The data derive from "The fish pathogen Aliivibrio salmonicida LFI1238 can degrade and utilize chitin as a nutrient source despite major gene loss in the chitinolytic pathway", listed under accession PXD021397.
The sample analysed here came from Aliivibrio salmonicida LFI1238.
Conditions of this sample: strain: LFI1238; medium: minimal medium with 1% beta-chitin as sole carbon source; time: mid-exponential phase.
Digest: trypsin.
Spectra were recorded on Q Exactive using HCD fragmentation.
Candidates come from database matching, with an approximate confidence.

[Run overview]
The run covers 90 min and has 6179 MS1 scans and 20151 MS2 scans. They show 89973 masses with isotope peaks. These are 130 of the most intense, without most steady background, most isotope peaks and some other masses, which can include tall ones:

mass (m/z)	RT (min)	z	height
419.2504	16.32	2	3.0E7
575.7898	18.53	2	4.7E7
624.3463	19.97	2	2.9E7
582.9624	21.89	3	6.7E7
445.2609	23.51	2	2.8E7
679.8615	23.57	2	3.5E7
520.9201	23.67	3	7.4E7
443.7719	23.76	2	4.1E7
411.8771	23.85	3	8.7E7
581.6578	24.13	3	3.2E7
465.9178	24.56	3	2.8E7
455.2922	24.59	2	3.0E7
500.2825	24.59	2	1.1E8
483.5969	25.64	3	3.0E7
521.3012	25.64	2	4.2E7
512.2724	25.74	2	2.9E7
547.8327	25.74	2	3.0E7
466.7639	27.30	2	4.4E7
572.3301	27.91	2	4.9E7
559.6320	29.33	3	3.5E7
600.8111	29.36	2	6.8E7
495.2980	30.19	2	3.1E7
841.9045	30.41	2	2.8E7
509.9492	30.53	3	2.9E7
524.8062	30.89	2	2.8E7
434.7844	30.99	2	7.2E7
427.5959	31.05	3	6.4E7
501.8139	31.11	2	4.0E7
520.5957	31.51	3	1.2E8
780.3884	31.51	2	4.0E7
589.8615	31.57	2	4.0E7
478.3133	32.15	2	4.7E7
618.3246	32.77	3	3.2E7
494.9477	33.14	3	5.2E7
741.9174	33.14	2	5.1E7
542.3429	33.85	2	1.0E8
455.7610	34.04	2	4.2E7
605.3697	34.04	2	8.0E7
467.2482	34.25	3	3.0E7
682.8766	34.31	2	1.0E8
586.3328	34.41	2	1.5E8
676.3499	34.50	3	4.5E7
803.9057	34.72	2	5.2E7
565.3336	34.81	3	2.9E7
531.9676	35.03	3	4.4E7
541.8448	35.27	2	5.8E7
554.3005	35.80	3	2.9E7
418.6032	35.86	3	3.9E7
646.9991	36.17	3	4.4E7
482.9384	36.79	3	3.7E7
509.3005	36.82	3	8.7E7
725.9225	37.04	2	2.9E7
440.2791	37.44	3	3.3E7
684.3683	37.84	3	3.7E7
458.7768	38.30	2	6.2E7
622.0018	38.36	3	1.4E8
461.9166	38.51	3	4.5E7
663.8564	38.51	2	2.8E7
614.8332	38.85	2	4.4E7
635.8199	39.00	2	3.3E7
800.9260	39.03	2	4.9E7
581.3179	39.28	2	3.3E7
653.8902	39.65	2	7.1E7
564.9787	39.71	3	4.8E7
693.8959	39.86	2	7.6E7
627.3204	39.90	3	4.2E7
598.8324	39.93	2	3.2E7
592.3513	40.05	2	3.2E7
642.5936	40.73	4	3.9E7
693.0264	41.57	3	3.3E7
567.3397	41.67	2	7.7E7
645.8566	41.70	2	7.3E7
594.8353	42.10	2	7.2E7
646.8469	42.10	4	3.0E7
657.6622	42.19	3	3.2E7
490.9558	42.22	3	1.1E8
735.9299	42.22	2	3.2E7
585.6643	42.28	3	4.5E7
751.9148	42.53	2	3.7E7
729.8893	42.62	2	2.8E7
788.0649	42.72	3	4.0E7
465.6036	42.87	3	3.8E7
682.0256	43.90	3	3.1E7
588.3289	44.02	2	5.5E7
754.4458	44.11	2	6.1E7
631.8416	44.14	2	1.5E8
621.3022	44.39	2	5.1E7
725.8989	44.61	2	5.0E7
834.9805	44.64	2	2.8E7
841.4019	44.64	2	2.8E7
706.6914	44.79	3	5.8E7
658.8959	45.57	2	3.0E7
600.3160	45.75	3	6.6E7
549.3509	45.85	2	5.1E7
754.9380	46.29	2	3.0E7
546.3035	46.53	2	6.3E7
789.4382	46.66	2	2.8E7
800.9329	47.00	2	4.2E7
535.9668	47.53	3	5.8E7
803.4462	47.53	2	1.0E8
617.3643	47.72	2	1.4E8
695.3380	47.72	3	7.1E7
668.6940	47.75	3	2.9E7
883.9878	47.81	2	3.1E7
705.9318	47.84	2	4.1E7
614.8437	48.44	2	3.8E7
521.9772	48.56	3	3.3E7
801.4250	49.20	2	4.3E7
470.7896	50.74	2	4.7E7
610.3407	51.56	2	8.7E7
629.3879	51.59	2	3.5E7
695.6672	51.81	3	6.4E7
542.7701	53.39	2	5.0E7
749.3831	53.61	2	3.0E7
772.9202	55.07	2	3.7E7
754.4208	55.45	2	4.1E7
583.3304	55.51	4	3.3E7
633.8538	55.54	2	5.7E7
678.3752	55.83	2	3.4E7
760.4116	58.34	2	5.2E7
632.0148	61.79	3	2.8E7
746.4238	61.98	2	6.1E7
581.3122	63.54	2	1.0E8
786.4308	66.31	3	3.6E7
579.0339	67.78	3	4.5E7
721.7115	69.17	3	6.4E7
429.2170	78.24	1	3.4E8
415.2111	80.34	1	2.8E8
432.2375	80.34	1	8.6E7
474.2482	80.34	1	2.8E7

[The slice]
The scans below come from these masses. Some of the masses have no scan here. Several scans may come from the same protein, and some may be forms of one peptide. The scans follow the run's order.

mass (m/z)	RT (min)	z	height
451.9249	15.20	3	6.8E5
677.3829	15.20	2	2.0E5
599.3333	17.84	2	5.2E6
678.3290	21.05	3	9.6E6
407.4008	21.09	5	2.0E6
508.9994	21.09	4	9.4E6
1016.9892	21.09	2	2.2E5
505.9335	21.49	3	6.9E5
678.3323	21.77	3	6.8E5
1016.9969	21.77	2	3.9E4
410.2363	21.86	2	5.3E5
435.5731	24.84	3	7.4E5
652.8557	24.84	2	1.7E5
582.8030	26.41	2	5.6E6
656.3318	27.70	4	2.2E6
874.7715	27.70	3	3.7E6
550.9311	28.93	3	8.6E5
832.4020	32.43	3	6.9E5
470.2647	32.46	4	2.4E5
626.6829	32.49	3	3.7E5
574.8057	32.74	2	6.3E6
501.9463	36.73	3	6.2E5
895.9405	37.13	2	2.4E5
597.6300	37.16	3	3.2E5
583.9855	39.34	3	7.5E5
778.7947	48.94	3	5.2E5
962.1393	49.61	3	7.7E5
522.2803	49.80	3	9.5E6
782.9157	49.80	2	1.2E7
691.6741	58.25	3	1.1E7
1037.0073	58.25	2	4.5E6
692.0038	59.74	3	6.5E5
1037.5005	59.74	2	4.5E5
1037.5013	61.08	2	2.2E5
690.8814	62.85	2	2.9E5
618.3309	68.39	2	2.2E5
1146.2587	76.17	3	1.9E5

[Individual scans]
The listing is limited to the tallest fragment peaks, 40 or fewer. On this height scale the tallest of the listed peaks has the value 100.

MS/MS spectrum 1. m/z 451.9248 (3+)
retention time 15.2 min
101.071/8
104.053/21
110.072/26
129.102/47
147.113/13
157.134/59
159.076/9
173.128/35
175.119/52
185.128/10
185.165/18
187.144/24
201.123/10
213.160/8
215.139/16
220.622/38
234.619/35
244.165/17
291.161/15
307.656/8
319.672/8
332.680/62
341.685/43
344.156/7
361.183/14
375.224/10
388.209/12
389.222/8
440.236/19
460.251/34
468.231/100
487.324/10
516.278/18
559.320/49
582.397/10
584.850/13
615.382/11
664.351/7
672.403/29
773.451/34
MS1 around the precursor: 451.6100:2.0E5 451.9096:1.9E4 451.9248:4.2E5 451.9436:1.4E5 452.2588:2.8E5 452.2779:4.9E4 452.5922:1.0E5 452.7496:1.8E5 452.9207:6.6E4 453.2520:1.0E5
Proposed peptide: RSSHITIVVADR
Chance of being right: 99%
Alternative assignments: n/a
From: Large ribosomal subunit protein uL22 (rplV, B6EPT0)
Fragment ions: y1 at 175.119 | y3 at 361.183 | y4 at 460.251 | y5 at 559.320 | y6 at 672.403 | y7 at 773.451 | b4 at 468.231 | b4 2+ at 234.619 | b5 2+ at 291.161 | b6 2+ at 341.685 | y3-NH3 at 344.156 | b6-H2O at 664.351 | b6-H2O 2+ at 332.680 | b7-H2O 2+ at 389.222 | a4 at 440.236 | internal-IV-CO at 185.165 | internal-IT-CO at 187.144 | internal-IV at 213.160 | internal-IT at 215.139 | H immonium at 110.072

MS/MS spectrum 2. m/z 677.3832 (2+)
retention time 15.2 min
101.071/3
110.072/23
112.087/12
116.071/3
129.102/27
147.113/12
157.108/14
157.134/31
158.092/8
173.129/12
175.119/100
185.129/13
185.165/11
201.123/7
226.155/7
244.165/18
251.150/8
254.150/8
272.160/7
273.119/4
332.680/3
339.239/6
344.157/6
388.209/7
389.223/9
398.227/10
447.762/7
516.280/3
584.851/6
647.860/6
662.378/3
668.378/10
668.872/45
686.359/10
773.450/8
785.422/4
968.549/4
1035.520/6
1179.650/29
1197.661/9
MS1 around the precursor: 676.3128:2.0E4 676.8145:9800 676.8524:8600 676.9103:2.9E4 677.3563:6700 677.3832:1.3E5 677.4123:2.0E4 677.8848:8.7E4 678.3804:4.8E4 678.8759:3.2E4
Proposed peptide: RSSHITIVVADR
Chance of being right: 90%
Alternative assignments: n/a
From: Large ribosomal subunit protein uL22 (rplV, B6EPT0)
Fragment ions: y1 at 175.119 | y7 at 773.450 | y11 at 1197.661 | b7 2+ at 398.227 | b8 2+ at 447.762 | b11 at 1179.650 | y1-H2O at 157.108 | y1-NH3 at 158.092 | y2-NH3 at 273.119 | y3-NH3 at 344.157 | b6-H2O 2+ at 332.680 | b7-H2O 2+ at 389.223 | parent-H2O 2+ at 668.378 | parent-NH3 2+ at 668.872 | internal-HI at 251.150 | H immonium at 110.072 | R-NH3 immonium at 112.087

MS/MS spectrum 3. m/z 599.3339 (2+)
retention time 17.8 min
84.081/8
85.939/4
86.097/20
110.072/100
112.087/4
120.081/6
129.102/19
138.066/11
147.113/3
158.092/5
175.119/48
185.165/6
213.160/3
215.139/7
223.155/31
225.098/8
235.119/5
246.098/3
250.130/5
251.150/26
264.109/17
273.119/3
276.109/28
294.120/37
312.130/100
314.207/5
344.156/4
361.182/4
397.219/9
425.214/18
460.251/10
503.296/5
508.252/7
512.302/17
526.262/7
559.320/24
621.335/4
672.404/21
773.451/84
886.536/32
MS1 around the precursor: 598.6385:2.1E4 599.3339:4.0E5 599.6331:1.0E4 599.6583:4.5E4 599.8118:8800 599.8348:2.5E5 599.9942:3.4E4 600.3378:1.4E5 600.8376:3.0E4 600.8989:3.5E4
Relative to scan 1, this peptide measures about 156.10 Da lighter. Recurring here: scan 1's y1, y3, y4, y5, y6 and y7. Shifted by that mass: scan 1's b4 to 312.130 (b3 here).
Proposed peptide: SSHITIVVADR
Chance of being right: 99%
Alternative assignments: n/a
From: Large ribosomal subunit protein uL22 (rplV, B6EPT0)
Fragment ions: y1 at 175.119 | y3 at 361.182 | y4 at 460.251 | y5 at 559.320 | y6 at 672.404 | y7 at 773.451 | y8 at 886.536 | y9 2+ at 512.302 | b3 at 312.130 | b4 at 425.214 | b5 at 526.262 | y1-NH3 at 158.092 | y2-NH3 at 273.119 | y3-NH3 at 344.156 | y9-H2O 2+ at 503.296 | b3-H2O at 294.120 | b5-H2O at 508.252 | b6-H2O at 621.335 | a4 at 397.219 | internal-IV-CO at 185.165 | internal-IV at 213.160 | internal-IT at 215.139 | internal-HI-CO at 223.155 | internal-SH at 225.098 | internal-HI at 251.150 | internal-TIV at 314.207 | L/I immonium at 86.097 | H immonium at 110.072 | R-NH3 immonium at 112.087

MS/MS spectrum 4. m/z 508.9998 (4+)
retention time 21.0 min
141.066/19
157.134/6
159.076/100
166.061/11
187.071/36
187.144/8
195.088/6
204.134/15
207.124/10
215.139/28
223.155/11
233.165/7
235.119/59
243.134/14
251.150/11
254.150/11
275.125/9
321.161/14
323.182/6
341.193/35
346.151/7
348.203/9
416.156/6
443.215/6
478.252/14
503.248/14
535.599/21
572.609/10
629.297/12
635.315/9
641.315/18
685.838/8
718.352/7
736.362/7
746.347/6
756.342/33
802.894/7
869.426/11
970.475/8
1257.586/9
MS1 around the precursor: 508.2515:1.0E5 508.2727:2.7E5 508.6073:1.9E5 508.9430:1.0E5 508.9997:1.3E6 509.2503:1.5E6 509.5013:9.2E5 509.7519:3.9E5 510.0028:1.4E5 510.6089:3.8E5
Proposed peptide: DALEPHISAETLDYHHGK
Chance of being right: 99%
Alternative assignments: n/a
From: Superoxide dismutase (sodB, B6ENP9)
Fragment ions: y2 at 204.134 | y3 at 341.193 | y4 at 478.252 | y5 at 641.315 | y5 2+ at 321.161 | y6 at 756.342 | y7 at 869.426 | y8 at 970.475 | y11 at 1257.586 | y11 2+ at 629.297 | y12 2+ at 685.838 | y13 3+ at 503.248 | y14 2+ at 802.894 | y14 3+ at 535.599 | b2 at 187.071 | y3-H2O at 323.182 | a2 at 159.076 | internal-TL-CO at 187.144 | internal-HG at 195.088 | internal-PH-CO at 207.124 | internal-TL at 215.139 | internal-HI-CO at 223.155 | internal-PH at 235.119 | internal-LE at 243.134 | internal-HI at 251.150 | internal-HH at 275.125 | internal-PHI at 348.203 | internal-DYH at 416.156 | internal-PHISAE at 635.315

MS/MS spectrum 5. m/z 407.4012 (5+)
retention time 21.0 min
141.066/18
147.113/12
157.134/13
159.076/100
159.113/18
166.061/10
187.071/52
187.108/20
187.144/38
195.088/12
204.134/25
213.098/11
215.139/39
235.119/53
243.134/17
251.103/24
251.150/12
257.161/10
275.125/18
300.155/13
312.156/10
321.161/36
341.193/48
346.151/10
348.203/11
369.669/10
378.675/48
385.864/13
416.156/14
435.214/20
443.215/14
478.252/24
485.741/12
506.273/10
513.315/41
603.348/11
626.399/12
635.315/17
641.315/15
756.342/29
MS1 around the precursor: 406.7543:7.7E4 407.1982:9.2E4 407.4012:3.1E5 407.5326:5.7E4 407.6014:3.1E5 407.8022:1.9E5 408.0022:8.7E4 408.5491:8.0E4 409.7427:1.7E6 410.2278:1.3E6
Same neutral mass as scan 4, at another charge and at about the same time. The peaks in common include that scan's b2, y2, y3, y4, y5, y5 2+ and y6.
Proposed peptide: DALEPHISAETLDYHHGK
Chance of being right: 99%
Alternative assignments: n/a
From: Superoxide dismutase (sodB, B6ENP9)
Fragment ions: y1 at 147.113 | y2 at 204.134 | y3 at 341.193 | y4 at 478.252 | y5 at 641.315 | y5 2+ at 321.161 | y6 at 756.342 | y6 2+ at 378.675 | y7 2+ at 435.214 | y8 2+ at 485.741 | b2 at 187.071 | b3 at 300.155 | y2-NH3 at 187.108 | y6-H2O 2+ at 369.669 | a2 at 159.076 | internal-TL-CO at 187.144 | internal-HG at 195.088 | internal-TL at 215.139 | internal-PH at 235.119 | internal-LE at 243.134 | internal-HI at 251.150 | internal-HH at 275.125 | internal-PHI at 348.203 | internal-DYH at 416.156 | internal-PHISA at 506.273 | internal-PHISAE at 635.315

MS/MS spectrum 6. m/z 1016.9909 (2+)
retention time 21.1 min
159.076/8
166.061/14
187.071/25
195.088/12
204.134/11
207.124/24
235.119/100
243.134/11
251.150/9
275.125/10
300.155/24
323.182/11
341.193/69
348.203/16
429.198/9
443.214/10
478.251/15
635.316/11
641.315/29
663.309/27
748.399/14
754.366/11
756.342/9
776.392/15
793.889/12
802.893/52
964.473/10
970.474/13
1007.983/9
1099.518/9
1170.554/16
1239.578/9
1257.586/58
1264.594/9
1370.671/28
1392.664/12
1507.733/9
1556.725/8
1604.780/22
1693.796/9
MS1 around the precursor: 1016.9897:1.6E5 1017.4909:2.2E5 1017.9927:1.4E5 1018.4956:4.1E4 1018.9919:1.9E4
Same neutral mass as scan 5, in a different charge state and at about the same time. The peaks in common include that scan's b2, b3, y2, y3, y4, y5 and y6.
Proposed peptide: DALEPHISAETLDYHHGK
Chance of being right: 99%
Alternative assignments: n/a
From: Superoxide dismutase (sodB, B6ENP9)
Fragment ions: y2 at 204.134 | y3 at 341.193 | y4 at 478.251 | y5 at 641.315 | y6 at 756.342 | y8 at 970.474 | y9 at 1099.518 | y10 at 1170.554 | y11 at 1257.586 | y12 at 1370.671 | y13 at 1507.733 | y13 2+ at 754.366 | y14 at 1604.780 | y14 2+ at 802.893 | b2 at 187.071 | b3 at 300.155 | b4 at 429.198 | b6 at 663.309 | b7 at 776.392 | b13 at 1392.664 | y3-H2O at 323.182 | y11-H2O at 1239.578 | y14-H2O 2+ at 793.889 | a2 at 159.076 | a6 at 635.316 | a7 at 748.399 | parent-H2O 2+ at 1007.983 | internal-HG at 195.088 | internal-PH-CO at 207.124 | internal-PH at 235.119 | internal-LE at 243.134 | internal-HI at 251.150 | internal-HH at 275.125 | internal-PHI at 348.203

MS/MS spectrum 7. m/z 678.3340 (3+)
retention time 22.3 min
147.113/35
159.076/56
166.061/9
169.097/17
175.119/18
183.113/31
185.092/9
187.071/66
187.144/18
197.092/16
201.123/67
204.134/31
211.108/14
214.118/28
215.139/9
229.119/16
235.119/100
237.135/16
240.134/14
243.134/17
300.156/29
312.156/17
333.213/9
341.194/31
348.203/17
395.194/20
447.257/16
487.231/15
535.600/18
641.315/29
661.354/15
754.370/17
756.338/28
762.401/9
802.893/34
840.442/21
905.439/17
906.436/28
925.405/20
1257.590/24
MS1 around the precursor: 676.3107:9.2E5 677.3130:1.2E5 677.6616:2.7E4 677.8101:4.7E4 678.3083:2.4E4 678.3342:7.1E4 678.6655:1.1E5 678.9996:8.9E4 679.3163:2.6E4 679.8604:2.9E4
Same neutral mass as scan 4, at another charge. Shared peaks include scan 4's b2, y2, y3, y5, y6, y11 and y14 2+.
Proposed peptide: DALEPHISAETLDYHHGK
Chance of being right: 90%
Alternative assignments: n/a
From: Superoxide dismutase (sodB, B6ENP9)
Fragment ions: y1 at 147.113 | y2 at 204.134 | y3 at 341.194 | y5 at 641.315 | y6 at 756.338 | y11 at 1257.590 | y13 2+ at 754.370 | y14 2+ at 802.893 | b2 at 187.071 | b3 at 300.156 | a2 at 159.076 | internal-IS-H2O at 183.113 | internal-TL-CO at 187.144 | internal-IS at 201.123 | internal-TL at 215.139 | internal-LD at 229.119 | internal-PH at 235.119 | internal-LE at 243.134 | internal-PHI at 348.203
Apparently also in the isolation window: VNTIDHTLTEM(ox)TDVNSVK [z=3] - b2 at 214.118 | y3 at 333.213 | y4 at 447.257 | y6 at 661.354 | y7 at 762.401

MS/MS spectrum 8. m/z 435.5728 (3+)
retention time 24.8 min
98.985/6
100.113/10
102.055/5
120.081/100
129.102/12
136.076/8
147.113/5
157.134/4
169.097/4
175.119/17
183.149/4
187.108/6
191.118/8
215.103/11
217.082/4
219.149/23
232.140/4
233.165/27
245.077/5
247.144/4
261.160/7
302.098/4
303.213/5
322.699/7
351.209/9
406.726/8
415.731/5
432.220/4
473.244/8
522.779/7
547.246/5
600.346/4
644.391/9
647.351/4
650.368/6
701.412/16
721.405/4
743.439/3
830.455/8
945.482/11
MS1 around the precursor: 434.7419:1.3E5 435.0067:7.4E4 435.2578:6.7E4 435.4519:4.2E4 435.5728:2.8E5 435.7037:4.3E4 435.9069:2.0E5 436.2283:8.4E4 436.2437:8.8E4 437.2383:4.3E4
Proposed peptide: IFVDEGPIMKR
Chance of being right: 99%
Alternative assignments: n/a
From: Large ribosomal subunit protein uL22 (rplV, B6EPT0)
Fragment ions: y1 at 175.119 | y2 at 303.213 | y5 at 644.391 | y5 2+ at 322.699 | y6 at 701.412 | y6 2+ at 351.209 | y7 at 830.455 | y7 2+ at 415.731 | y8 at 945.482 | y8 2+ at 473.244 | y9 2+ at 522.779 | b2 at 261.160 | y7-H2O 2+ at 406.726 | a2 at 233.165 | internal-VD-CO at 187.108 | internal-VD at 215.103 | internal-DE-CO at 217.082 | internal-FV-CO at 219.149 | internal-DE at 245.077 | internal-FV at 247.144 | internal-DEG at 302.098 | E immonium at 102.055 | F immonium at 120.081

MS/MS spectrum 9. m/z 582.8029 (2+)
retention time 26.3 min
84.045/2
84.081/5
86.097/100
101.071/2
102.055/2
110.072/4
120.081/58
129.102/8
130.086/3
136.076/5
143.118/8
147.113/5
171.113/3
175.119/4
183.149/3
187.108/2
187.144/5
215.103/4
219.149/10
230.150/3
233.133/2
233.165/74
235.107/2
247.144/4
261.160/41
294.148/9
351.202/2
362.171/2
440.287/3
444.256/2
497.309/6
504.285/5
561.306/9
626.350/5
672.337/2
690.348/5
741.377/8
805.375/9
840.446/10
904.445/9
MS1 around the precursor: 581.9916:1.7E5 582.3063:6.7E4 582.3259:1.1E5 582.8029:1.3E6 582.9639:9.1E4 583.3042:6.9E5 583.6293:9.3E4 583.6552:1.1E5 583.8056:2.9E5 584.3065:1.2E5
Against scan 8, this peptide measures about 140.11 Da lighter. Shared peaks include that scan's b2. Shifted by that mass: scan 8's y5 to 504.285 (y4 here), y6 to 561.306 (y5 here), y7 to 690.348 (y6 here), y8 to 805.375 (y7 here).
Proposed peptide: IFVDEGPIM(ox)K
Chance of being right: 99%
Alternative assignments: n/a
From: Large ribosomal subunit protein uL22 (rplV, B6EPT0)
Fragment ions: y1 at 147.113 | y2 at 294.148 | y4 at 504.285 | y5 at 561.306 | y6 at 690.348 | y7 at 805.375 | y8 at 904.445 | b2 at 261.160 | y1-H2O at 129.102 | y1-NH3 at 130.086 | y2-CH4SO at 230.150 | y4-CH4SO at 440.287 | y5-CH4SO at 497.309 | y6-CH4SO at 626.350 | y6-H2O at 672.337 | y7-CH4SO at 741.377 | y8-CH4SO at 840.446 | a2 at 233.165 | internal-VD-CO at 187.108 | internal-VD at 215.103 | internal-FV-CO at 219.149 | internal-FV at 247.144 | internal-FVD at 362.171 | E-H2O immonium at 84.045 | K-NH3 immonium at 84.081 | L/I immonium at 86.097 | E immonium at 102.055 | F immonium at 120.081

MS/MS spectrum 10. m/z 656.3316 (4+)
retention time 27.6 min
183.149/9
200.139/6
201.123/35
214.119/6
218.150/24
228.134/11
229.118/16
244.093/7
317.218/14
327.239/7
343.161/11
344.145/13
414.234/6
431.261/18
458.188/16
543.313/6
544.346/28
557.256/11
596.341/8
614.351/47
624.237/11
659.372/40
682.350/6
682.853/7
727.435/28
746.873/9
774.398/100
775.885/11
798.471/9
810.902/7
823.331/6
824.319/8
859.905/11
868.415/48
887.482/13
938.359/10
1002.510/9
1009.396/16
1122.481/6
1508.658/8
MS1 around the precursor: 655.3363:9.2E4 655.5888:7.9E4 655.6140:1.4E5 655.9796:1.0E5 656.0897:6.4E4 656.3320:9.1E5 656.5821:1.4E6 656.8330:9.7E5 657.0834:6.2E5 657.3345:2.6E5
Proposed peptide: KVVESAIANAEHNEGADIDDLNVAK
Chance of being right: 99%
Alternative assignments: n/a
From: Large ribosomal subunit protein uL22 (rplV, B6EPT0)
Fragment ions: y2 at 218.150 | y3 at 317.218 | y4 at 431.261 | y5 at 544.346 | y6 at 659.372 | y7 at 774.398 | y8 at 887.482 | y9 at 1002.510 | b3 at 327.239 | b5 at 543.313 | b6 at 614.351 | b7 at 727.435 | b8 at 798.471 | b13 2+ at 682.350 | b14 2+ at 746.873 | b16 2+ at 810.902 | b17 2+ at 868.415 | y2-H2O at 200.139 | y2-NH3 at 201.123 | y4-NH3 at 414.234 | b6-H2O at 596.341 | b17-NH3 2+ at 859.905 | internal-NV at 214.119 | internal-LN at 228.134 | internal-VE at 229.118 | internal-NE at 244.093 | internal-DLN at 343.161 | internal-DID at 344.145 | internal-DDLN at 458.188 | b13 2+ isotope at 682.853

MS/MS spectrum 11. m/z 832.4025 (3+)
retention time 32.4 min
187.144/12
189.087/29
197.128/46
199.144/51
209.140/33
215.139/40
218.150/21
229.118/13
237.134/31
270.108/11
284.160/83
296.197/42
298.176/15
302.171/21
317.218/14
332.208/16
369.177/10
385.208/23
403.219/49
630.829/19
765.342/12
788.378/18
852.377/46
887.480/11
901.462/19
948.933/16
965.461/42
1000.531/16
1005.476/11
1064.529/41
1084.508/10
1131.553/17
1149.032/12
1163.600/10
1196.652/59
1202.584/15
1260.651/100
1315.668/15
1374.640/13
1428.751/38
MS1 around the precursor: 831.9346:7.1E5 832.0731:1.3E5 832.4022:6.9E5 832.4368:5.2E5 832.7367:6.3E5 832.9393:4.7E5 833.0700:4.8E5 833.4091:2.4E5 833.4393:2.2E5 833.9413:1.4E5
Proposed peptide: VVESAIANAEHNEGADIDDLN(deam)VAK
Chance of being right: 50%
Alternative assignments: VVESAIANAEHN(deam)EGADIDDLNVAK - 10%; none of these - 40%
Too few site-determining ions to place the modification firmly.
From: Large ribosomal subunit protein uL22 (rplV, B6EPT0), if the peptide is right
Fragment ions (top candidate): y2 at 218.150 | y3 at 317.218 | y11 at 1131.553 | y13 at 1374.640 | y18 2+ at 948.933 | y19 2+ at 1005.476 | y21 2+ at 1084.508 | y22 2+ at 1149.032 | b2 at 199.144

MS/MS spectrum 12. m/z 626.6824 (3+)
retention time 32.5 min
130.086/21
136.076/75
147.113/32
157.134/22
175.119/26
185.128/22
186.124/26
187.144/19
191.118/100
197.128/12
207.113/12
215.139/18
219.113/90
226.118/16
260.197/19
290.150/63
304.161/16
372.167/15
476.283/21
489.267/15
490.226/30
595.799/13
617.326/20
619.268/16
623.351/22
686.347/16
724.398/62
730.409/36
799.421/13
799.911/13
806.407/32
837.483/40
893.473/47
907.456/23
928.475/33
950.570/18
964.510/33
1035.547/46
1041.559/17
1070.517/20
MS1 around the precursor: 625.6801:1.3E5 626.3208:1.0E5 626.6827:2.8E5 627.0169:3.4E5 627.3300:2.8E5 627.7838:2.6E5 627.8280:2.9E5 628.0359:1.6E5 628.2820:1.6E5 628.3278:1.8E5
Proposed peptide: GKSVDQALEILTFSNKK
Chance of being right: 99%
Alternative assignments: n/a
From: Large ribosomal subunit protein uL22 (rplV, B6EPT0)
Fragment ions: y1 at 147.113 | y4 at 476.283 | y5 at 623.351 | y6 at 724.398 | y7 at 837.483 | y8 at 950.570 | b2 at 186.124 | b7 at 686.347 | b9 at 928.475 | b10 at 1041.559 | y1-NH3 at 130.086

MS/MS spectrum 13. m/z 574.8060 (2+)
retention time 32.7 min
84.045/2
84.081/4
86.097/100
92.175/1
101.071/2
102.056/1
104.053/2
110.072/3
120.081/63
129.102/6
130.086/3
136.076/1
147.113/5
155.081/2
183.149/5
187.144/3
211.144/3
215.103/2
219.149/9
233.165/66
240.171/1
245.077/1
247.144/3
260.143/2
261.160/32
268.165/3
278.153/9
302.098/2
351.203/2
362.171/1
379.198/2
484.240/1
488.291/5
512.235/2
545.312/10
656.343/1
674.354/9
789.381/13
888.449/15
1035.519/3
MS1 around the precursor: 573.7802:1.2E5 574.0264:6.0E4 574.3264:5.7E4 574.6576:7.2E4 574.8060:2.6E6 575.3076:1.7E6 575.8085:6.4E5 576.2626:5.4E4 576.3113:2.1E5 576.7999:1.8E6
Compared with scan 9, this peptide measures about 15.99 Da lighter. Recurring here: that scan's b2 and y1. Shifted by that mass: that scan's y2 to 278.153, y4 to 488.291, y5 to 545.312, y6 to 674.354, y7 to 789.381.
Proposed peptide: IFVDEGPIMK
Chance of being right: 99%
Alternative assignments: n/a
From: Large ribosomal subunit protein uL22 (rplV, B6EPT0)
Fragment ions: y1 at 147.113 | y2 at 278.153 | y4 at 488.291 | y5 at 545.312 | y6 at 674.354 | y7 at 789.381 | y8 at 888.449 | y9 at 1035.519 | b2 at 261.160 | y1-H2O at 129.102 | y1-NH3 at 130.086 | y2-H2O at 260.143 | y6-H2O at 656.343 | a2 at 233.165 | internal-GP at 155.081 | internal-PI-CO at 183.149 | internal-PI at 211.144 | internal-VD at 215.103 | internal-FV-CO at 219.149 | internal-DE at 245.077 | internal-FV at 247.144 | internal-GPI at 268.165 | internal-DEG at 302.098 | internal-FVD at 362.171 | E-H2O immonium at 84.045 | K-NH3 immonium at 84.081 | L/I immonium at 86.097 | E immonium at 102.056 | M immonium at 104.053 | F immonium at 120.081

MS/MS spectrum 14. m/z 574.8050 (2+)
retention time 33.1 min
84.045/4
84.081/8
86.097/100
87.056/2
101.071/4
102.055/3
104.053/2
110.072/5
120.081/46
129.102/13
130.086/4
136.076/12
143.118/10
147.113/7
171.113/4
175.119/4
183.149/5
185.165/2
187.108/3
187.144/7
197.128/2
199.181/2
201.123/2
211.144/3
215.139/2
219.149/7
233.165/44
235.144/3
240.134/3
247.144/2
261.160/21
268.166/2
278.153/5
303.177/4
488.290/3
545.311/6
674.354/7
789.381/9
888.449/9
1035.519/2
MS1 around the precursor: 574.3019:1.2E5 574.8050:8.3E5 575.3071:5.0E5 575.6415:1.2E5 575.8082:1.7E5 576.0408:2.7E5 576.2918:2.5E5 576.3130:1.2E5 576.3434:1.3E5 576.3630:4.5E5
The same precursor as scan 13 and at about the same time. Recurring here: scan 13's y1, y2, y4, y5, y6, y7, y8 and y9.
Proposed peptide: IFVDEGPIMK
Chance of being right: 99%
Alternative assignments: n/a
From: Large ribosomal subunit protein uL22 (rplV, B6EPT0)
Fragment ions: y1 at 147.113 | y2 at 278.153 | y4 at 488.290 | y5 at 545.311 | y6 at 674.354 | y7 at 789.381 | y8 at 888.449 | y9 at 1035.519 | b2 at 261.160 | y1-H2O at 129.102 | y1-NH3 at 130.086 | a2 at 233.165 | internal-PI-CO at 183.149 | internal-PI at 211.144 | internal-FV-CO at 219.149 | internal-FV at 247.144 | internal-GPI at 268.166 | E-H2O immonium at 84.045 | K-NH3 immonium at 84.081 | L/I immonium at 86.097 | E immonium at 102.055 | M immonium at 104.053 | F immonium at 120.081

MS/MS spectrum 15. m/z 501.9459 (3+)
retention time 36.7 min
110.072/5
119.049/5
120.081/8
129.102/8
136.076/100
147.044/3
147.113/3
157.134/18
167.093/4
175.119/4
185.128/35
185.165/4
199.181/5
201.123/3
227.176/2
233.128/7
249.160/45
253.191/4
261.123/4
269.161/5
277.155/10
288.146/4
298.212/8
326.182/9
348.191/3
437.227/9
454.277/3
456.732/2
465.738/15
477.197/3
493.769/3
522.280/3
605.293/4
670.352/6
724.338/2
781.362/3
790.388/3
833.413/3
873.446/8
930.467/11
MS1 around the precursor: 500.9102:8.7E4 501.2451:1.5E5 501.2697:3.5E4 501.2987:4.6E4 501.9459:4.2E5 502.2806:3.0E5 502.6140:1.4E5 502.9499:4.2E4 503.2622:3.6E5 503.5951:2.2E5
Proposed peptide: not identified

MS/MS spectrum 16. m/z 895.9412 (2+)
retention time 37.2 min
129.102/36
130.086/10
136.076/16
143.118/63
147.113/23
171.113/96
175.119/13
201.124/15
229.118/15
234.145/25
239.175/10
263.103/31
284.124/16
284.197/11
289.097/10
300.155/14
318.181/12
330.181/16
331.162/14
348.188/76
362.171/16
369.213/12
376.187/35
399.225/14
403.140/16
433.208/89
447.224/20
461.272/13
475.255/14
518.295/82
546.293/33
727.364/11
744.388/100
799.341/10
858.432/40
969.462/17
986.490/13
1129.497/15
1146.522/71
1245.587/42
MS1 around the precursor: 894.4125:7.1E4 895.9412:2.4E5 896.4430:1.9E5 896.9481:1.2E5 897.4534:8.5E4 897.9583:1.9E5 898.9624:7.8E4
Proposed peptide: AVFDIVC(cam)QNPEGINSK
Chance of being right: 99%
Alternative assignments: n/a
From: Exported protein (VSAL_I1781, B6EN55)
Fragment ions: y1 at 147.113 | y2 at 234.145 | y3 at 348.188 | y4 at 461.272 | y5 at 518.295 | y7 at 744.388 | y8 at 858.432 | y9 at 986.490 | y10 at 1146.522 | y11 at 1245.587 | b2 at 171.113 | b3 at 318.181 | b4 at 433.208 | b5 at 546.293 | y1-H2O at 129.102 | y1-NH3 at 130.086 | y3-H2O at 330.181 | y3-NH3 at 331.162 | y7-NH3 at 727.364 | y9-NH3 at 969.462 | y10-NH3 at 1129.497 | a2 at 143.118 | internal-DI-CO at 201.124 | internal-DI at 229.118 | internal-FD at 263.103 | internal-PEG at 284.124 | internal-C(cam)Q at 289.097 | internal-EGI at 300.155 | internal-VFD at 362.171 | internal-FDI at 376.187 | internal-C(cam)QN at 403.140 | internal-VFDI at 475.255

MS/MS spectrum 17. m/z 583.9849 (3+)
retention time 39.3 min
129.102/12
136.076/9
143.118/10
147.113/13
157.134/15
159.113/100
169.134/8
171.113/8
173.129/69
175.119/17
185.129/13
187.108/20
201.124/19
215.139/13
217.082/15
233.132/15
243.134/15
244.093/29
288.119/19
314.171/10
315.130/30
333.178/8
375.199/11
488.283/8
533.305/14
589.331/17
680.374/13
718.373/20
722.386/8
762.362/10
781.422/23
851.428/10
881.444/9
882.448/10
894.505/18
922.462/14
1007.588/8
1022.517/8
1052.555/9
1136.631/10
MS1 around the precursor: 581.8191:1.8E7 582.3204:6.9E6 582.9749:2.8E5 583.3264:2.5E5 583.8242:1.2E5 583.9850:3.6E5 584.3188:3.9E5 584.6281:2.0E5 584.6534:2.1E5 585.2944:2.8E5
Proposed peptide: SVDQALEILTFSNK(cam)K
Chance of being right: 70%
Alternative assignments: none of these - 30%
From: Large ribosomal subunit protein uL22 (rplV, B6EPT0), if the peptide is right
Fragment ions: y1 at 147.113 | y4 at 533.305 | y5 at 680.374 | y6 at 781.422 | y7 at 894.505 | y8 at 1007.588 | y9 at 1136.631 | b2 at 187.108 | y1-H2O at 129.102 | b10-H2O at 1052.555 | a2 at 159.113 | internal-ALE at 314.171 | internal-DQA at 315.130

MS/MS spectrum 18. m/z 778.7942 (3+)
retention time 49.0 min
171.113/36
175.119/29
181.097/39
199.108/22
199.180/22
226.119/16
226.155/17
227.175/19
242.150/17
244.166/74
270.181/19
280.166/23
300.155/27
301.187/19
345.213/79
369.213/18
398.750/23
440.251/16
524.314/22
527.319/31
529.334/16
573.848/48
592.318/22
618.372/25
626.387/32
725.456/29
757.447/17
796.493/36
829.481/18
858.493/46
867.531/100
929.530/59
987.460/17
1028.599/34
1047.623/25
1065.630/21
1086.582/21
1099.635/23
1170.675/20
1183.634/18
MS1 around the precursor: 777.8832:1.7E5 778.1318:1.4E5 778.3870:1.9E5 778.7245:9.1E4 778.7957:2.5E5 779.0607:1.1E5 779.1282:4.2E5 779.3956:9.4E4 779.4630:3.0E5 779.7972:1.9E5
Proposed peptide: KVEAVVVAAPTVAAVATDIALTPK
Chance of being right: 99%
Alternative assignments: n/a
From: Exported protein (VSAL_I1781, B6EN55)
Fragment ions: y2 at 244.166 | y3 at 345.213 | y5 at 529.334 | y7 at 757.447 | y8 at 858.493 | y9 at 929.530 | y10 at 1028.599 | y11 at 1099.635 | y12 at 1170.675 | b5 at 527.319 | b6 at 626.387 | b7 at 725.456 | b8 at 796.493 | b8 2+ at 398.750 | b9 at 867.531 | b11 at 1065.630 | b13 2+ at 618.372 | y2-H2O at 226.155 | b11-H2O at 1047.623 | b11-H2O 2+ at 524.314 | b12-H2O 2+ at 573.848 | internal-AV at 171.113 | internal-PT-H2O at 181.097 | internal-PT at 199.108 | internal-VAA at 242.150 | internal-AVV at 270.181 | internal-VEA at 300.155 | internal-APTV at 369.213 | internal-PTVAA at 440.251

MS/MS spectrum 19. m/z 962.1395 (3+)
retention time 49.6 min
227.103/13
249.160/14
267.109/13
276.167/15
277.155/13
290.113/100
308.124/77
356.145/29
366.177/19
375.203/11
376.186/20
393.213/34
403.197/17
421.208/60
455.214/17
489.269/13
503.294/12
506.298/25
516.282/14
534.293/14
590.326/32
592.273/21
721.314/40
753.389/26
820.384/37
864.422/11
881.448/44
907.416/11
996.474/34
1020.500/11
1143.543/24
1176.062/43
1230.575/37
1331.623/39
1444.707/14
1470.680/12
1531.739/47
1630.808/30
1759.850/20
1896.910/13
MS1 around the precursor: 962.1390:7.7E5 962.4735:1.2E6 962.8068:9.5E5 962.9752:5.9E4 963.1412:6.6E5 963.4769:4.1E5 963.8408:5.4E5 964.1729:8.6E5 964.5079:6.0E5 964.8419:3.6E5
Proposed peptide: GSYLLPEEVHEVSLTSFDQYSNLTR
Chance of being right: 99%
Alternative assignments: n/a
From: LPS-assembly lipoprotein LptE (lptE, B6EIN1)
Fragment ions: y2 at 276.167 | y4 at 503.294 | y5 at 590.326 | y6 at 753.389 | y7 at 881.448 | y8 at 996.474 | y9 at 1143.543 | y10 at 1230.575 | y11 at 1331.623 | y12 at 1444.707 | y13 at 1531.739 | y14 at 1630.808 | y15 at 1759.850 | y16 at 1896.910 | y20 2+ at 1176.062 | b3 at 308.124 | b4 at 421.208 | b5 at 534.293 | y7-NH3 at 864.422 | b3-H2O at 290.113 | b4-H2O at 403.197 | b5-H2O at 516.282 | a4 at 393.213 | a5 at 506.298 | internal-PE at 227.103 | internal-YL-CO at 249.160 | internal-HE at 267.109 | internal-YL at 277.155 | internal-PEE at 356.145 | internal-EVH at 366.177 | internal-PEEV at 455.214 | internal-PEEVH at 592.273 | internal-PEEVHE at 721.314

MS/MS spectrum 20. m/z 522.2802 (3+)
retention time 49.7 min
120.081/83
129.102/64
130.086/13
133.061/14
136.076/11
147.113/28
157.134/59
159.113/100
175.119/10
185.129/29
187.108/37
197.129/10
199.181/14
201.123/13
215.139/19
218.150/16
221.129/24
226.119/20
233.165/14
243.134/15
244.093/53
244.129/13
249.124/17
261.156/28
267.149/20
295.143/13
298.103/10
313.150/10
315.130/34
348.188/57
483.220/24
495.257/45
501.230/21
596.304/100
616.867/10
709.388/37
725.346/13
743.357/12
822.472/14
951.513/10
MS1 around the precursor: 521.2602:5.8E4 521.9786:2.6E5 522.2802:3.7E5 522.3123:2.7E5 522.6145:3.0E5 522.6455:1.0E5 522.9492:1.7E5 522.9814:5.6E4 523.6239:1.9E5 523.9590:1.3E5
Proposed peptide: SVDQALEILTFSNK
Chance of being right: 99%
Alternative assignments: n/a
From: Large ribosomal subunit protein uL22 (rplV, B6EPT0)
Fragment ions: y1 at 147.113 | y2 at 261.156 | y3 at 348.188 | y4 at 495.257 | y5 at 596.304 | y6 at 709.388 | y7 at 822.472 | y8 at 951.513 | b2 at 187.108 | b5 at 501.230 | b7 at 743.357 | y1-H2O at 129.102 | y1-NH3 at 130.086 | y2-NH3 at 244.129 | b5-H2O at 483.220 | b7-H2O at 725.346 | a2 at 159.113 | internal-AL-CO at 157.134 | internal-AL at 185.129 | internal-LT-H2O at 197.129 | internal-LT at 215.139 | internal-TF-CO at 221.129 | internal-LE at 243.134 | internal-DQ at 244.093 | internal-TF at 249.124 | internal-DQA at 315.130 | F immonium at 120.081

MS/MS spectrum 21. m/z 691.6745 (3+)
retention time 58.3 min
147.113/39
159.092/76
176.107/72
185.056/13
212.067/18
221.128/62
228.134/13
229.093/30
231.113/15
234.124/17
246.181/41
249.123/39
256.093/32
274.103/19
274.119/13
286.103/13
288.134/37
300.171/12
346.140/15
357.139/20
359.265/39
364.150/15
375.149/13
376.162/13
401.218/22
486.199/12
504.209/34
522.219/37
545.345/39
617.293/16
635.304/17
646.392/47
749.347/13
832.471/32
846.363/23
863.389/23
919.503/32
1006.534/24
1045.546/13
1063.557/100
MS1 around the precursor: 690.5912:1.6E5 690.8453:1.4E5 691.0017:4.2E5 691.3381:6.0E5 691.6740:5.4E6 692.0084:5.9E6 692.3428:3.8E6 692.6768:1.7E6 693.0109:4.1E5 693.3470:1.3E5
Proposed peptide: FTDSAINNFGSSWTWLVK
Chance of being right: 99%
Alternative assignments: n/a
From: Superoxide dismutase (sodB, B6ENP9)
Fragment ions: y1 at 147.113 | y2 at 246.181 | y3 at 359.265 | y4 at 545.345 | y5 at 646.392 | y6 at 832.471 | y7 at 919.503 | y8 at 1006.534 | y9 at 1063.557 | b2 at 249.123 | b3 at 364.150 | b5 at 522.219 | b6 at 635.304 | b7 at 749.347 | b8 at 863.389 | y9-H2O at 1045.546 | b2-H2O at 231.113 | b3-H2O at 346.140 | b5-H2O at 504.209 | b6-H2O at 617.293 | b8-NH3 at 846.363 | a2 at 221.128 | internal-IN at 228.134 | internal-NN at 229.093 | internal-DSA-H2O at 256.093 | internal-DSA at 274.103 | internal-SW at 274.119 | internal-WT at 288.134 | internal-WL at 300.171 | internal-TDSA at 375.149 | internal-NNF at 376.162 | internal-TWL at 401.218 | W immonium at 159.092

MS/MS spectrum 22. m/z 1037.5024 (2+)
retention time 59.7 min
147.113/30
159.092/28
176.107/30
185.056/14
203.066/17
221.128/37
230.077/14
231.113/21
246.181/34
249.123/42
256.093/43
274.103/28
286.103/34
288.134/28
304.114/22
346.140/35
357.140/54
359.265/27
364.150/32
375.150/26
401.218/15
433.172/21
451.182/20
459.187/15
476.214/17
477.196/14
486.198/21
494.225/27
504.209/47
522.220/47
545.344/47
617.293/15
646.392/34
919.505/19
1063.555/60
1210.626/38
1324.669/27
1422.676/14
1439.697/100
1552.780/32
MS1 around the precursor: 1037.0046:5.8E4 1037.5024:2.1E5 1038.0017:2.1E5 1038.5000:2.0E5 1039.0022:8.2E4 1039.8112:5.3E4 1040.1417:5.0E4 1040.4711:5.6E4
Compared with scan 21, the neutral mass is about 0.99 Da heavier. The peaks in common include that scan's b5, y1, y2, y3, y4, y5, y7 and y9.
Proposed peptide: FTDSAIN(deam)NFGSSWTWLVK
Chance of being right: 95%
Alternative assignments: FTDSAINN(deam)FGSSWTWLVK - 5%
Too few site-determining ions to place the modification firmly.
From: Superoxide dismutase (sodB, B6ENP9)
Fragment ions (top candidate): y1 at 147.113 | y2 at 246.181 | y3 at 359.265 | y4 at 545.344 | y5 at 646.392 | y7 at 919.505 | y9 at 1063.555 | y10 at 1210.626 | y11 at 1324.669 | y12 at 1439.697 | y13 at 1552.780 | b2 at 249.123 | b3 at 364.150 | b4 at 451.182 | b5 at 522.220 | y12-NH3 at 1422.676 | b2-H2O at 231.113 | b3-H2O at 346.140 | b4-H2O at 433.172 | b5-H2O at 504.209 | b6-H2O at 617.293 | a2 at 221.128 | a5 at 494.225 | internal-DS-H2O at 185.056 | internal-DS at 203.066 | internal-N(deam)N at 230.077 | internal-DSA-H2O at 256.093 | internal-DSA at 274.103 | internal-TDS-H2O at 286.103 | internal-WT at 288.134 | internal-TDS at 304.114 | internal-TDSA at 375.150 | internal-TWL at 401.218 | W immonium at 159.092

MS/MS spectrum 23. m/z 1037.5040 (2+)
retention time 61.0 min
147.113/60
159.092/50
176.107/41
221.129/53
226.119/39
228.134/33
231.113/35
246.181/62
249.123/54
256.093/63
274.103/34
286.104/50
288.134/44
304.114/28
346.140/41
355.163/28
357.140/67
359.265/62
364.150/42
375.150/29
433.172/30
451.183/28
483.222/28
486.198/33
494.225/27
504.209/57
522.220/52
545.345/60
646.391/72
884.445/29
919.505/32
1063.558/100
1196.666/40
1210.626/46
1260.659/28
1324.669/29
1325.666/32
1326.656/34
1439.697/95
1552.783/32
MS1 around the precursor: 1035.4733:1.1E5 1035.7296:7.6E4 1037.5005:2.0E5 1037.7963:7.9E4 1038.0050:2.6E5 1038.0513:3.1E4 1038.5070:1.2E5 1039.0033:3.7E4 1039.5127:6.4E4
Same precursor as scan 22. Shared peaks include scan 22's y4, y5, y7, y9, y10, y11, y12 and y13.
Proposed peptide: FTDSAIN(deam)NFGSSWTWLVK
Chance of being right: 70%
Alternative assignments: FTDSAINN(deam)FGSSWTWLVK - 30%
Too few site-determining ions to place the modification firmly.
From: Superoxide dismutase (sodB, B6ENP9)
Fragment ions (top candidate): y1 at 147.113 | y2 at 246.181 | y3 at 359.265 | y4 at 545.345 | y5 at 646.391 | y7 at 919.505 | y9 at 1063.558 | y10 at 1210.626 | y11 at 1324.669 | y12 at 1439.697 | y13 at 1552.783 | b2 at 249.123 | b3 at 364.150 | b4 at 451.183 | b5 at 522.220 | b2-H2O at 231.113 | b3-H2O at 346.140 | b4-H2O at 433.172 | b5-H2O at 504.209 | a2 at 221.129 | a5 at 494.225 | internal-DSA-H2O at 256.093 | internal-DSA at 274.103 | internal-TDS-H2O at 286.104 | internal-WT at 288.134 | internal-TDS at 304.114 | internal-TDSA at 375.150 | W immonium at 159.092 | y11 isotope at 1325.666

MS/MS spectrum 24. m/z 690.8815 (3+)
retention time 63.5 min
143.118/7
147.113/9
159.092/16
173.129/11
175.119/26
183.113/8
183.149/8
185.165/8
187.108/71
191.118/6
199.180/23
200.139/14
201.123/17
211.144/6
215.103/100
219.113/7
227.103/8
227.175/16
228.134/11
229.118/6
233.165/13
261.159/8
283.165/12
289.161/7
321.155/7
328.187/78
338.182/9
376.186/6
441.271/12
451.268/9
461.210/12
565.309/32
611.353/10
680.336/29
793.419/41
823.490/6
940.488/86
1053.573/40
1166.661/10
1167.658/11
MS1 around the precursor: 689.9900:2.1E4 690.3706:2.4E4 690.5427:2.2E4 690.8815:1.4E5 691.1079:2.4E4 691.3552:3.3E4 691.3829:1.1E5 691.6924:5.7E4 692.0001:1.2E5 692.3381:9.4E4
Proposed peptide: no peptide assigned
A peptide near this m/z would explain some peaks: DVLLFIDNIYR [z=2] - y1 at 175.119 | b2 at 215.103 | b3 at 328.187 | y2 at 338.182 | b4 at 441.271 | y3 at 451.268 | y4 at 565.309 | y5 at 680.336 | y6 at 793.419 | y7 at 940.488 | y8 at 1053.573 | y9 at 1166.661

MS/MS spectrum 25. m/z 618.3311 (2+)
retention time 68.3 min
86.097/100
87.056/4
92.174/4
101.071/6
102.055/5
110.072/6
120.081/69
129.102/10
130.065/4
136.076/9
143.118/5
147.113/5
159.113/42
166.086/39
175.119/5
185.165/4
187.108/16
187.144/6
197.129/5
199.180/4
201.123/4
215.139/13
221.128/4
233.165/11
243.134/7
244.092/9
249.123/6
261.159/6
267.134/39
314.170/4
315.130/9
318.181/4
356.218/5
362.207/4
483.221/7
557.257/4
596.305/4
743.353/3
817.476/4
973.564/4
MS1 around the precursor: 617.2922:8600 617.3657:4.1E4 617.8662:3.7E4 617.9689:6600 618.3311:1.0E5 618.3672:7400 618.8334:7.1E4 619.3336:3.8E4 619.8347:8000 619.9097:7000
Against scan 20, the neutral mass is about 329.17 Da lighter. The peaks in common include scan 20's b2 and b7. Shifted by that mass: scan 20's y4 to 166.086 (y1 here), y5 to 267.134 (y2 here).
Proposed peptide: SVDQALEILTF
Chance of being right: 70%
Alternative assignments: none of these - 30%
From: Large ribosomal subunit protein uL22 (rplV, B6EPT0), if the peptide is right
Fragment ions: y1 at 166.086 | y2 at 267.134 | b2 at 187.108 | b7 at 743.353 | y2-H2O at 249.123 | y3-H2O at 362.207 | b5-H2O at 483.221 | b6-H2O at 596.305 | a2 at 159.113 | internal-LT-CO at 187.144 | internal-LT-H2O at 197.129 | internal-LT at 215.139 | internal-LE at 243.134 | internal-DQ at 244.092 | internal-ALE at 314.170 | internal-DQA at 315.130 | internal-LEI at 356.218 | L/I immonium at 86.097 | Q immonium at 101.071 | E immonium at 102.055 | F immonium at 120.081

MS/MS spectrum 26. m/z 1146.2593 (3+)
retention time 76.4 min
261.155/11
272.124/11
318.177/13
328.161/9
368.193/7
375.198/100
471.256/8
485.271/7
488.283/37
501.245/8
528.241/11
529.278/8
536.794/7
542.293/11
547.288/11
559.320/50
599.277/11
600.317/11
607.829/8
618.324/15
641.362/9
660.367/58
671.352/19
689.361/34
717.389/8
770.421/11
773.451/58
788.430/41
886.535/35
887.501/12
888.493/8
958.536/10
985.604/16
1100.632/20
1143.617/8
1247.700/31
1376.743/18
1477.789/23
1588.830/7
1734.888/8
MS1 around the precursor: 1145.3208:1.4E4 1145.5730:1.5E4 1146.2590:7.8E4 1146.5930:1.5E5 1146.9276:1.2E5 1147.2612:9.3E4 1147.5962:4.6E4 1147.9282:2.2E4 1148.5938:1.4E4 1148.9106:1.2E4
Proposed peptide: no peptide assigned

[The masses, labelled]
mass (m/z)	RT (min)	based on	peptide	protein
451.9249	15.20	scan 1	RSSHITIVVADR	rplV
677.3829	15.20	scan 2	RSSHITIVVADR	rplV
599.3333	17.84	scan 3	SSHITIVVADR	rplV
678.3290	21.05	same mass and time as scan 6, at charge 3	DALEPHISAETLDYHHGK	sodB
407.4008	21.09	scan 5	DALEPHISAETLDYHHGK	sodB
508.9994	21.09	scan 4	DALEPHISAETLDYHHGK	sodB
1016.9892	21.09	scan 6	DALEPHISAETLDYHHGK	sodB
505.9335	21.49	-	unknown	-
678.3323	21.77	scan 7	DALEPHISAETLDYHHGK	sodB
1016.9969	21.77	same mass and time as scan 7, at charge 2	DALEPHISAETLDYHHGK	sodB
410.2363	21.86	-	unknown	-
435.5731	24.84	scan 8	IFVDEGPIMKR	rplV
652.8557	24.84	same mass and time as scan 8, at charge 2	IFVDEGPIMKR	rplV
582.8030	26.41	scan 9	IFVDEGPIM(ox)K	rplV
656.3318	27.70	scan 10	KVVESAIANAEHNEGADIDDLNVAK	rplV
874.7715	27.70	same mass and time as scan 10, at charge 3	KVVESAIANAEHNEGADIDDLNVAK	rplV
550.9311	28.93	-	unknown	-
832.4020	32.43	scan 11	VVESAIANAEHNEGADIDDLN(deam)VAK (only a guess)	rplV, if the peptide is right
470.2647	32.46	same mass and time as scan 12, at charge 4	GKSVDQALEILTFSNKK	rplV
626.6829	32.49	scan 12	GKSVDQALEILTFSNKK	rplV
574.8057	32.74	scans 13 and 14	IFVDEGPIMK	rplV
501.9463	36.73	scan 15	unknown	-
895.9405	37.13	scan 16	AVFDIVC(cam)QNPEGINSK	Exported protein (B6EN55)
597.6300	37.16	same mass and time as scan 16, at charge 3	AVFDIVC(cam)QNPEGINSK	Exported protein (B6EN55)
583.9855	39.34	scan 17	SVDQALEILTFSNK(cam)K (uncertain)	rplV, if the peptide is right
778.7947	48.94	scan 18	KVEAVVVAAPTVAAVATDIALTPK	Exported protein (B6EN55)
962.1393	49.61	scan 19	GSYLLPEEVHEVSLTSFDQYSNLTR	lptE
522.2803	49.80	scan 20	SVDQALEILTFSNK	rplV
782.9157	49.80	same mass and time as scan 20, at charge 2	SVDQALEILTFSNK	rplV
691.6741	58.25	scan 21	FTDSAINNFGSSWTWLVK	sodB
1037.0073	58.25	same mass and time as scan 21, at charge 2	FTDSAINNFGSSWTWLVK	sodB
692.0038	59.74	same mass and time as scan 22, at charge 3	FTDSAIN(deam)NFGSSWTWLVK (site uncertain)	sodB
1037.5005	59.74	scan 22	FTDSAIN(deam)NFGSSWTWLVK (site uncertain)	sodB
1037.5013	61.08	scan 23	FTDSAIN(deam)NFGSSWTWLVK (site uncertain)	sodB
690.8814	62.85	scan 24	unknown	-
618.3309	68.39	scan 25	SVDQALEILTF (uncertain)	rplV, if the peptide is right
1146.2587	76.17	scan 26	unknown	-

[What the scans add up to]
- Scans 1, 2, 3, 8, 9, 10, 12, 13, 14 and 20: 7 peptides of Large ribosomal subunit protein uL22 (rplV, B6EPT0). These scans cover residues 26-42, 49-84 and 99-110 of its 110 residues. Scans 11, 17 and 25 may belong here too.
- Scans 4, 5, 6, 7, 21, 22 and 23: 2 peptides of Superoxide dismutase (sodB, B6ENP9). These scans cover residues 13-30 and 111-128 of its 194 residues.
- Scans 16 and 18: 2 peptides of Exported protein (VSAL_I1781, B6EN55). These scans cover residues 42-65 and 68-83 of its 128 residues.